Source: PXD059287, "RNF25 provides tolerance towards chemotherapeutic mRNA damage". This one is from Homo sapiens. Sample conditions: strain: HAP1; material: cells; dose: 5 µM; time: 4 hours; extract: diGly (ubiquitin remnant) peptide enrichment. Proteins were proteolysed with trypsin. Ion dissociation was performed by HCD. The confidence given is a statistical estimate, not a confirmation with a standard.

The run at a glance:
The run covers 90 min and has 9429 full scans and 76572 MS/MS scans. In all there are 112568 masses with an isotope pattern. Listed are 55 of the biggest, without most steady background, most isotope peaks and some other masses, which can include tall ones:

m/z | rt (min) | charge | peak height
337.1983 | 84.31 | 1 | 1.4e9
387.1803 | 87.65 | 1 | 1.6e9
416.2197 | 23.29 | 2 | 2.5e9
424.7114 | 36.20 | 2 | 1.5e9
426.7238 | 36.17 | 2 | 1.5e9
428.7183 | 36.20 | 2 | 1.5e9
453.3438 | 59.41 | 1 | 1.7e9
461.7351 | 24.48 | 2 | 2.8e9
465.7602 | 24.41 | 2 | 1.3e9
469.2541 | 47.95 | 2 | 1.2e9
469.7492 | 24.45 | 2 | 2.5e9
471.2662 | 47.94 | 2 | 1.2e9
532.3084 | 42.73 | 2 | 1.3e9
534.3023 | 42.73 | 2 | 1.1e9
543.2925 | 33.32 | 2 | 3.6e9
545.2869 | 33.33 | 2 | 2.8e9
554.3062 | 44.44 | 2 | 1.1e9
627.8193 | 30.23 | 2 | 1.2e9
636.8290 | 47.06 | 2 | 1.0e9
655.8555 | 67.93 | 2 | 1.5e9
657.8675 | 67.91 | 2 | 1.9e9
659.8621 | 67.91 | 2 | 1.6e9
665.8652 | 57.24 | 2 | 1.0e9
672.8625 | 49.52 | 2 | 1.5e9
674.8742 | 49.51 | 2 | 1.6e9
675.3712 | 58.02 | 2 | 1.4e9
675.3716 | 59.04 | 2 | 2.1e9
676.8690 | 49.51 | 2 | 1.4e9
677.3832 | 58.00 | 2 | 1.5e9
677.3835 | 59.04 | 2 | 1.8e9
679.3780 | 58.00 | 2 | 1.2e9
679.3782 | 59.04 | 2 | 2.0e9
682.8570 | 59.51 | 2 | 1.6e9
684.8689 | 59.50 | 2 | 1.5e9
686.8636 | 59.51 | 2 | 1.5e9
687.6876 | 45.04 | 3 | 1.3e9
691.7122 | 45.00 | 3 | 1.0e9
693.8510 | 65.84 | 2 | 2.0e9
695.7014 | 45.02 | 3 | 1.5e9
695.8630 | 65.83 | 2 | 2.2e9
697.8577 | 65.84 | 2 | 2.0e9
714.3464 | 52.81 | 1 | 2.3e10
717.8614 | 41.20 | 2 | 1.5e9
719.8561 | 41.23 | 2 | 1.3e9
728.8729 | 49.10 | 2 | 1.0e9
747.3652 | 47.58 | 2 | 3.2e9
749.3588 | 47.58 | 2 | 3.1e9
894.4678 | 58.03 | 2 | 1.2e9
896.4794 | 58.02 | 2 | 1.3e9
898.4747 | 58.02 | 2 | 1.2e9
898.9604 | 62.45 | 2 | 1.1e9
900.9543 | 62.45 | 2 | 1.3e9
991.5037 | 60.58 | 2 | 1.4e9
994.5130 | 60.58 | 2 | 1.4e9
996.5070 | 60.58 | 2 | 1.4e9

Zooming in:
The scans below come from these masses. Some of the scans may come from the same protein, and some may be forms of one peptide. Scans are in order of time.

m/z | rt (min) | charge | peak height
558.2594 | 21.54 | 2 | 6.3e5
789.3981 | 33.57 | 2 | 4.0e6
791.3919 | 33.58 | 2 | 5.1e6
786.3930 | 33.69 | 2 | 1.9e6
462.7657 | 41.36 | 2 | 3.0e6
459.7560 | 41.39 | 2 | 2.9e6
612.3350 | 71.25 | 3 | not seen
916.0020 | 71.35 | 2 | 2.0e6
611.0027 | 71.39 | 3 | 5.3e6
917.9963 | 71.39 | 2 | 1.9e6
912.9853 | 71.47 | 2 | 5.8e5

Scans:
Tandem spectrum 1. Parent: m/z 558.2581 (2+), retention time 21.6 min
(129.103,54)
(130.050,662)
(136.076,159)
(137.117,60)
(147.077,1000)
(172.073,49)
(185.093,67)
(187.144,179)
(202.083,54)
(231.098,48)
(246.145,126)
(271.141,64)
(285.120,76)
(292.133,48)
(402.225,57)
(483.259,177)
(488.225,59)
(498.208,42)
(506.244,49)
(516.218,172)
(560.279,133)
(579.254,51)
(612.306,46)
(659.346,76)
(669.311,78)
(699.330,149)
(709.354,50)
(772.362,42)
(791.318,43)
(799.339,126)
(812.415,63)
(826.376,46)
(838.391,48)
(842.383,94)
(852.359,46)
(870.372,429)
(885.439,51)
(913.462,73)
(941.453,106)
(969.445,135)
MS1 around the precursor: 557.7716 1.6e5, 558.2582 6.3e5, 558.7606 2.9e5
Candidate sequences:
* YQSHPDAAVQ (likely)
Source protein: 3-phosphoinositide-dependent protein kinase 1 (PDPK1, O15530), if the peptide is right
Fragment matches: 130.05 is y1-17, 136.08 is immonium Y, 147.08 is y1, 246.15 is y2, 292.13 is b2, 488.23 is a4, 498.21 is b4-18, 516.22 is b4, 799.34 is b7, 842.38 is a8, 852.36 is b8-18, 870.37 is b8, 941.45 is a9, 969.45 is b9

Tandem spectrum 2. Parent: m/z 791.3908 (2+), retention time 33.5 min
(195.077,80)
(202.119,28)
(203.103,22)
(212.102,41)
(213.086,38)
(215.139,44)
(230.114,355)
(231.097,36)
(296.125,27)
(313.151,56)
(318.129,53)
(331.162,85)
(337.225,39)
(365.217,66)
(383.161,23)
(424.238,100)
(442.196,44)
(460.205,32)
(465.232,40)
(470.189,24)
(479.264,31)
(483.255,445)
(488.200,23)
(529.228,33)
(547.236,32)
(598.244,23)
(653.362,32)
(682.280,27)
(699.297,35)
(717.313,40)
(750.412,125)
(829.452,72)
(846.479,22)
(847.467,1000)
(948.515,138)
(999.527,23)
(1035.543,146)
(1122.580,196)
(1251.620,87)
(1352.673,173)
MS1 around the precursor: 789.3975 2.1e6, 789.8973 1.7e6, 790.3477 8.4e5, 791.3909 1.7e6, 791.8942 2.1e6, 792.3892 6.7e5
Candidate sequences:
* TQTESSTPPGIPGGSR(+10) (confident)
Source protein: 3-phosphoinositide-dependent protein kinase 1 (PDPK1, O15530) (or a close relative)
Fragment matches: 202.12 is a2, 203.10 is internal-TE-28, 212.10 is b2-18, 213.09 is b2-17, 230.11 is b2, 231.10 is internal-TE, 313.15 is b3-18, 318.13 is internal-TES, 331.16 is b3, 365.22 is internal-PPGI, 424.24 is y9^2, 442.20 is b4-18, 460.21 is b4, 479.26 is internal-PGIPGG, 483.26 is y5, 529.23 is b5-18, 547.24 is b5, 653.36 is y7, 717.31 is b7-18, 750.41 is y8, 829.45 is y9-18, 847.47 is y9, 948.52 is y10, 1035.54 is y11, 1122.58 is y12, 1251.62 is y13, 1352.67 is y14

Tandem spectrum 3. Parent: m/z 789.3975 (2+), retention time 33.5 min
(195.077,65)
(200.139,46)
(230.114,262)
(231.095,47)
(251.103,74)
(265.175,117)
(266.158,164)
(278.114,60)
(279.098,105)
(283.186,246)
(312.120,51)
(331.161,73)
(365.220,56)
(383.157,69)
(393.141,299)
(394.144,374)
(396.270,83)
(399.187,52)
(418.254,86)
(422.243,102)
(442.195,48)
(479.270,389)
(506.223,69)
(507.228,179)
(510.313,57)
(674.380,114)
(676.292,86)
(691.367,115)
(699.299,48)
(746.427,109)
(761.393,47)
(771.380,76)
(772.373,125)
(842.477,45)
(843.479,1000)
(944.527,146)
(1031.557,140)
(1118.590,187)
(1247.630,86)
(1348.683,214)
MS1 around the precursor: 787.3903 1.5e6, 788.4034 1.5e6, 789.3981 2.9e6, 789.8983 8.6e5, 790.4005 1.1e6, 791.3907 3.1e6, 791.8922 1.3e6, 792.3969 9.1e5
Compared with scan 2, this peptide measures about 3.99 Da lighter. Recurring here: scan 2's b2 and b3. Shifted by that mass, divided by the ion's charge: scan 2's y5 to 479.27, y8 to 746.43, y9 to 843.48, y9^2 to 422.24, y10 to 944.53.
Candidate sequences:
* TQTESSTPPGIPGGSR(+6) (confident)
Source protein: 3-phosphoinositide-dependent protein kinase 1 (PDPK1, O15530) (or a close relative)
Fragment matches: 230.11 is b2, 331.16 is b3, 365.22 is internal-PPGI, 422.24 is y9^2, 442.20 is b4-18, 479.27 is y5, 746.43 is y8, 843.48 is y9, 944.53 is y10, 1031.56 is y11, 1118.59 is y12, 1247.63 is y13, 1348.68 is y14

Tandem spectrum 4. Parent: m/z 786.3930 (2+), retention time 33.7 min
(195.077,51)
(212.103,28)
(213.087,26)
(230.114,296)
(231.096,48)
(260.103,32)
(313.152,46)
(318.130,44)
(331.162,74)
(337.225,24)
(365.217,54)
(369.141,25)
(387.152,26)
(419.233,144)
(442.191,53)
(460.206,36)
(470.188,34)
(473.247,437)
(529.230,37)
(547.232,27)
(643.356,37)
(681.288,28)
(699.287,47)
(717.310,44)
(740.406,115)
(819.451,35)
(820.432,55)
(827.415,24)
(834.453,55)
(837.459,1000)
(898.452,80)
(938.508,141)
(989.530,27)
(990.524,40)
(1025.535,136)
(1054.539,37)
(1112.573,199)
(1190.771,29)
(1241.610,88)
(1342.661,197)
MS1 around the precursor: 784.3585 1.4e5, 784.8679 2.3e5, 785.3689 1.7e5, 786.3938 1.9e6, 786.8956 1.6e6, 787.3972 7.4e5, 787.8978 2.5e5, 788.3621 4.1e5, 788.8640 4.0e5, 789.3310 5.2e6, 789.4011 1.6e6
Against scan 3, the neutral mass is about 6.01 Da lighter. The peaks in common include scan 3's b2 and b3. Shifted by that mass, divided by the ion's charge: that scan's y8 to 740.41, y9 to 837.46, y9^2 to 419.23, y10 to 938.51, y11 to 1025.54.
Candidate sequences:
* TQTESSTPPGIPGGSR (confident)
Source protein: 3-phosphoinositide-dependent protein kinase 1 (PDPK1, O15530) (or a close relative)
Fragment matches: 212.10 is b2-18, 213.09 is b2-17, 230.11 is b2, 231.10 is internal-TE, 313.15 is b3-18, 318.13 is internal-TES, 331.16 is b3, 365.22 is internal-PPGI, 419.23 is y9^2, 442.19 is b4-18, 460.21 is b4, 473.25 is y5, 529.23 is b5-18, 547.23 is b5, 643.36 is y7, 717.31 is b7-18, 740.41 is y8, 819.45 is y9-18, 820.43 is y9-17, 837.46 is y9, 938.51 is y10, 1025.54 is y11, 1112.57 is y12, 1241.61 is y13, 1342.66 is y14

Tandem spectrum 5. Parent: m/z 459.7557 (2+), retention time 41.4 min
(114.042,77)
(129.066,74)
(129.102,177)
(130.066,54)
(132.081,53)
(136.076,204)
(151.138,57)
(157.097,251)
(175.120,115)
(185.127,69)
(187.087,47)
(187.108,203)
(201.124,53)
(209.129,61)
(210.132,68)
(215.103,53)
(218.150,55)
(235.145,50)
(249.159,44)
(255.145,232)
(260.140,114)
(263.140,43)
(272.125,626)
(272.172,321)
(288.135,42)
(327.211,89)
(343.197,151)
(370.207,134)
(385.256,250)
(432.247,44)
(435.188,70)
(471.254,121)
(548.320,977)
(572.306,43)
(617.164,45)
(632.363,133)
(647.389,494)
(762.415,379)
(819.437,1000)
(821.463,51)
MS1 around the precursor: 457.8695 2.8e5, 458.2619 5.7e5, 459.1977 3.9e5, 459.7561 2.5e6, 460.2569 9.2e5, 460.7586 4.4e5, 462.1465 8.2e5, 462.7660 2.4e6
Candidate sequences:
* VGDVYIPR (confident)
Source protein: Serine/arginine-rich splicing factor 2 (SRSF2, Q01130) (or a close relative)
Fragment matches: 129.10 is a2, 136.08 is immonium Y, 157.10 is b2, 175.12 is y1, 187.11 is internal-DV-28, 215.10 is internal-DV, 235.15 is internal-VY-28, 255.15 is y2-17, 263.14 is internal-VY, 272.13 is b3, 272.17 is y2, 385.26 is y3, 435.19 is internal-GDVY, 548.32 is y4, 647.39 is y5, 762.42 is y6, 819.44 is y7

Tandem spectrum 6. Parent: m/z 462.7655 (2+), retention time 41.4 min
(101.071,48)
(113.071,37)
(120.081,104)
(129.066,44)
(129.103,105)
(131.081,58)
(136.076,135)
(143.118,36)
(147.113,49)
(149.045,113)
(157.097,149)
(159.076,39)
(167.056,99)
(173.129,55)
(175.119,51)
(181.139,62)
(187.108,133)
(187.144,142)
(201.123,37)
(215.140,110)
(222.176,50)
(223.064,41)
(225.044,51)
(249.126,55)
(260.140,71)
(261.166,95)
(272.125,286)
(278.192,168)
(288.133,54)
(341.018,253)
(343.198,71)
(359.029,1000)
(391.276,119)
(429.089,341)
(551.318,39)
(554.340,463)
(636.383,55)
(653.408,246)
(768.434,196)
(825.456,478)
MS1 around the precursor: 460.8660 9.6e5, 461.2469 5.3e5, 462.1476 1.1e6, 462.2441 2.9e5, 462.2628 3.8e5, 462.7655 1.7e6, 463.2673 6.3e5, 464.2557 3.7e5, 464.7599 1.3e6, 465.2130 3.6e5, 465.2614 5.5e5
Relative to scan 5, this peptide measures about 6.02 Da heavier. The peaks in common include scan 5's b2 and b3. Moved by the same mass: that scan's y1 to 181.14, y2 to 278.19, y3 to 391.28, y4 to 554.34, y5 to 653.41.
Candidate sequences:
* VGDVYIPR(+6) (confident)
Source protein: Serine/arginine-rich splicing factor 2 (SRSF2, Q01130) (or a close relative)
Fragment matches: 129.10 is a2, 136.08 is immonium Y, 157.10 is b2, 181.14 is y1, 261.17 is y2-17, 272.13 is b3, 278.19 is y2, 391.28 is y3, 554.34 is y4, 636.38 is y5-17, 653.41 is y5, 768.43 is y6, 825.46 is y7

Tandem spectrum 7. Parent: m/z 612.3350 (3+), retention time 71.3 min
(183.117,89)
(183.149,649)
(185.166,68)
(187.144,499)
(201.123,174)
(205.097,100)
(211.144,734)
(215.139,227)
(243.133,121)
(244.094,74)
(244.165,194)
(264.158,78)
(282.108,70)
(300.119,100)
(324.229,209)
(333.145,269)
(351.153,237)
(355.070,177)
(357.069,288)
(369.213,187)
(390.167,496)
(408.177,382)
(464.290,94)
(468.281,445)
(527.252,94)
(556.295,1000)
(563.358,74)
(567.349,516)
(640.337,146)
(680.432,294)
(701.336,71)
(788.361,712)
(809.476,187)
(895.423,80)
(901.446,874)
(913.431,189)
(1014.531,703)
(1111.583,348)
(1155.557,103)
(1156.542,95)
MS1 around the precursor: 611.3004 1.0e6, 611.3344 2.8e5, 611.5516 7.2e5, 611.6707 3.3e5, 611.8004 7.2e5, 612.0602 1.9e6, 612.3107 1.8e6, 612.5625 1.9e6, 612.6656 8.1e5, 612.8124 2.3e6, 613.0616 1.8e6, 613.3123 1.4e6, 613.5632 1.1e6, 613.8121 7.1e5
Candidate sequences:
* TPQEAITDGLEIVVSPR(+10) (confident)
Source protein: E3 ubiquitin-protein ligase RING2 (RNF2, Q99496)
Fragment matches: 369.21 is y3, 468.28 is y4, 527.25 is b5, 567.35 is y5, 640.34 is b6, 680.43 is y6, 809.48 is y7, 895.42 is b9-18, 913.43 is b9, 1155.56 is b11

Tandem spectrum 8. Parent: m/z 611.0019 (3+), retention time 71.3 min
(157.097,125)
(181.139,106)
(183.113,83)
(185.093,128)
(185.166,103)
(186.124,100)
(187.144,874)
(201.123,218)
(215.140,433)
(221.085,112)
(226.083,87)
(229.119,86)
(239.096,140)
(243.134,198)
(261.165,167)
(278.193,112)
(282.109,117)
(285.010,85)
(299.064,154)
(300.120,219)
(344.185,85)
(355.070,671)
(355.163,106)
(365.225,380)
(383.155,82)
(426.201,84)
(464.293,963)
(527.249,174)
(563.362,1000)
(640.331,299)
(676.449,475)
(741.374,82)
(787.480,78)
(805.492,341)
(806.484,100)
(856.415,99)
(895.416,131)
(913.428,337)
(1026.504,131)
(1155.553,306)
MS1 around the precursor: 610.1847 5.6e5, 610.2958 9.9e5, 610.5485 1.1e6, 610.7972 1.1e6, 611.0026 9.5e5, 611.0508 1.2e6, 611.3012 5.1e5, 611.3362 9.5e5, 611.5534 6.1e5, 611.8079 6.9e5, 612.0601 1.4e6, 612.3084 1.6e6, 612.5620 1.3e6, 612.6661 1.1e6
Relative to scan 7, this peptide measures about 4.00 Da lighter. Recurring here: that scan's b5, b6, b9 and b11. Shifted by that mass: that scan's y4 to 464.29, y5 to 563.36, y6 to 676.45, y7 to 805.49.
Candidate sequences:
* TPQEAITDGLEIVVSPR(+6) (confident)
Source protein: E3 ubiquitin-protein ligase RING2 (RNF2, Q99496)
Fragment matches: 157.10 is internal-SP-28, 181.14 is y1, 183.11 is y3^2, 185.09 is internal-SP, 187.14 is internal-IT-28, 215.14 is internal-IT, 243.13 is internal-LE, 261.17 is y2-17, 278.19 is y2, 355.16 is internal-PQE, 365.23 is y3, 426.20 is internal-PQEA, 464.29 is y4, 527.25 is b5, 563.36 is y5, 640.33 is b6, 676.45 is y6, 741.37 is b7, 787.48 is y7-18, 805.49 is y7, 856.42 is b8, 895.42 is b9-18, 913.43 is b9, 1026.50 is b10, 1155.55 is b11

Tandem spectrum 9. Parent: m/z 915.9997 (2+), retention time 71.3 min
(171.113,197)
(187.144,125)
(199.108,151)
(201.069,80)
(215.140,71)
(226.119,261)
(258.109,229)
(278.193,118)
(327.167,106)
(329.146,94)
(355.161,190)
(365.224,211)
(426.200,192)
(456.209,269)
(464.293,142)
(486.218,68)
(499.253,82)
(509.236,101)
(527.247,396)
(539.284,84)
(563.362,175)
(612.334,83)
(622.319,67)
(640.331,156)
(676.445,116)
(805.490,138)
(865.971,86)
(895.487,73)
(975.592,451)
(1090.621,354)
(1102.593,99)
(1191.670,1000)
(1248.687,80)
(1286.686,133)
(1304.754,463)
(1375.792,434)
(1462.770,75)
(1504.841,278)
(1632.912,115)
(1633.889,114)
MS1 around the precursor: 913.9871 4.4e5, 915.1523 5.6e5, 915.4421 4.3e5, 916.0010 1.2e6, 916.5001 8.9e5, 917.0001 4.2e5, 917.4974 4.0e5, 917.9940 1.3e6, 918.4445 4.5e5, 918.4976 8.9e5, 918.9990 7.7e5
The same neutral mass as scan 8, in a different charge state and at about the same time. Recurring here: that scan's b5, b6, y2, y3, y4, y5, y6 and y7.
Candidate sequences:
* TPQEAITDGLEIVVSPR(+6) (confident)
Source protein: E3 ubiquitin-protein ligase RING2 (RNF2, Q99496)
Fragment matches: 171.11 is a2, 187.14 is internal-IT-28, 199.11 is b2, 215.14 is internal-IT, 226.12 is internal-PQ, 258.11 is internal-QE, 278.19 is y2, 327.17 is b3, 329.15 is internal-QEA, 355.16 is internal-PQE, 365.22 is y3, 426.20 is internal-PQEA, 456.21 is b4, 464.29 is y4, 499.25 is a5, 509.24 is b5-18, 527.25 is b5, 539.28 is internal-PQEAI, 563.36 is y5, 612.33 is a6, 622.32 is b6-18, 640.33 is b6, 676.45 is y6, 805.49 is y7, 975.59 is y9, 1090.62 is y10, 1191.67 is y11, 1304.75 is y12, 1375.79 is y13, 1504.84 is y14

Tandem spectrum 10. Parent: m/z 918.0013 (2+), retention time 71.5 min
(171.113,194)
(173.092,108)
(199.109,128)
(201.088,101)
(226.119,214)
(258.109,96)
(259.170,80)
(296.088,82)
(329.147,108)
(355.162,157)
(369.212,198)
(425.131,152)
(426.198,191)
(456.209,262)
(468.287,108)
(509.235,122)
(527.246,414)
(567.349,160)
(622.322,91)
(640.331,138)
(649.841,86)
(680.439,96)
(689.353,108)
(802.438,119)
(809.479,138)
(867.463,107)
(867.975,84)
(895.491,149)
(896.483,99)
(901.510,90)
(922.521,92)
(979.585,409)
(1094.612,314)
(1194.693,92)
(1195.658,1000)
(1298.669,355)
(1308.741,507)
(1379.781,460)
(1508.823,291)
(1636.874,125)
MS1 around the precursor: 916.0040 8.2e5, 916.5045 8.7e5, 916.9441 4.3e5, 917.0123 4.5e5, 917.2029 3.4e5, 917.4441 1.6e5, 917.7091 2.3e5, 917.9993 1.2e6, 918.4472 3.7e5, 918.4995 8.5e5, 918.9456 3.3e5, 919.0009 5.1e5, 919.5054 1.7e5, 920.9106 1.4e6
The same neutral mass as scan 7, at another charge and at about the same time. Shared peaks include scan 7's b5, b6, y3, y4, y5, y6 and y7.
Candidate sequences:
* TPQEAITDGLEIVVSPR(+10) (probable)
Source protein: E3 ubiquitin-protein ligase RING2 (RNF2, Q99496)
Fragment matches: 171.11 is a2, 173.09 is internal-EA-28, 199.11 is b2, 201.09 is internal-EA, 226.12 is internal-PQ, 258.11 is internal-QE, 329.15 is internal-QEA, 355.16 is internal-PQE, 369.21 is y3, 426.20 is internal-PQEA, 456.21 is b4, 468.29 is y4, 509.24 is b5-18, 527.25 is b5, 567.35 is y5, 622.32 is b6-18, 640.33 is b6, 680.44 is y6, 809.48 is y7, 867.46 is y16^2, 979.59 is y9, 1094.61 is y10, 1195.66 is y11, 1308.74 is y12, 1379.78 is y13, 1508.82 is y14, 1636.87 is y15

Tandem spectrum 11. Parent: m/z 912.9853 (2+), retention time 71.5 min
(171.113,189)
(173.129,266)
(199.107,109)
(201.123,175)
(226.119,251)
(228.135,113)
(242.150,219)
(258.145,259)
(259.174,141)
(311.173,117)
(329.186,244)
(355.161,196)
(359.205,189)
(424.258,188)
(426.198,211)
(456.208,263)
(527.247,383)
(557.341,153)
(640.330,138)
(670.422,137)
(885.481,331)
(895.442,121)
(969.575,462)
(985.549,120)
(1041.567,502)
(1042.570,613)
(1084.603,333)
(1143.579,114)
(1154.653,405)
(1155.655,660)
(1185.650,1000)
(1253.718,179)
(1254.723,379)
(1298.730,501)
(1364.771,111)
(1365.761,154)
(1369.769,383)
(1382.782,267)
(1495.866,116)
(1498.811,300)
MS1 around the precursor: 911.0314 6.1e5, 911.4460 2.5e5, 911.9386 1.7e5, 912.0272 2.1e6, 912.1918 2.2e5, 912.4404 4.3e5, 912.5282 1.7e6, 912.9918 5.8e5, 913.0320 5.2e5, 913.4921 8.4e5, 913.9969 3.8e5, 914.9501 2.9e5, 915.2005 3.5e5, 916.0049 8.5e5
Relative to scan 8, this peptide measures about 6.03 Da lighter. The peaks in common include that scan's b5 and b6. Moved by the same mass: that scan's y3 to 359.21, y5 to 557.34, y6 to 670.42.
Candidate sequences:
* TPQEAITDGLEIVVSPR (confident)
Source protein: E3 ubiquitin-protein ligase RING2 (RNF2, Q99496)
Fragment matches: 171.11 is a2, 199.11 is b2, 226.12 is internal-PQ, 355.16 is internal-PQE, 359.21 is y3, 426.20 is internal-PQEA, 456.21 is b4, 527.25 is b5, 557.34 is y5, 640.33 is b6, 670.42 is y6, 969.58 is y9, 1084.60 is y10, 1185.65 is y11, 1298.73 is y12, 1369.77 is y13, 1498.81 is y14

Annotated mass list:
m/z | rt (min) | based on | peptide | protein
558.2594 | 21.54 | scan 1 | YQSHPDAAVQ (uncertain) | PDPK1, if the peptide is right
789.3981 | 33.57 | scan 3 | TQTESSTPPGIPGGSR(+6) | PDPK1 (or a close relative)
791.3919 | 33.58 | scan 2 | TQTESSTPPGIPGGSR(+10) | PDPK1 (or a close relative)
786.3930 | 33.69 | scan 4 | TQTESSTPPGIPGGSR | PDPK1 (or a close relative)
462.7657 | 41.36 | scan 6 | VGDVYIPR(+6) | SRSF2 (or a close relative)
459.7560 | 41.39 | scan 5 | VGDVYIPR | SRSF2 (or a close relative)
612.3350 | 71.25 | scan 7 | TPQEAITDGLEIVVSPR(+10) | RNF2
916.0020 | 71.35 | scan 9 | TPQEAITDGLEIVVSPR(+6) | RNF2
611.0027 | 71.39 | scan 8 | TPQEAITDGLEIVVSPR(+6) | RNF2
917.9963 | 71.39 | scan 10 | TPQEAITDGLEIVVSPR(+10) | RNF2
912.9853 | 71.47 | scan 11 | TPQEAITDGLEIVVSPR | RNF2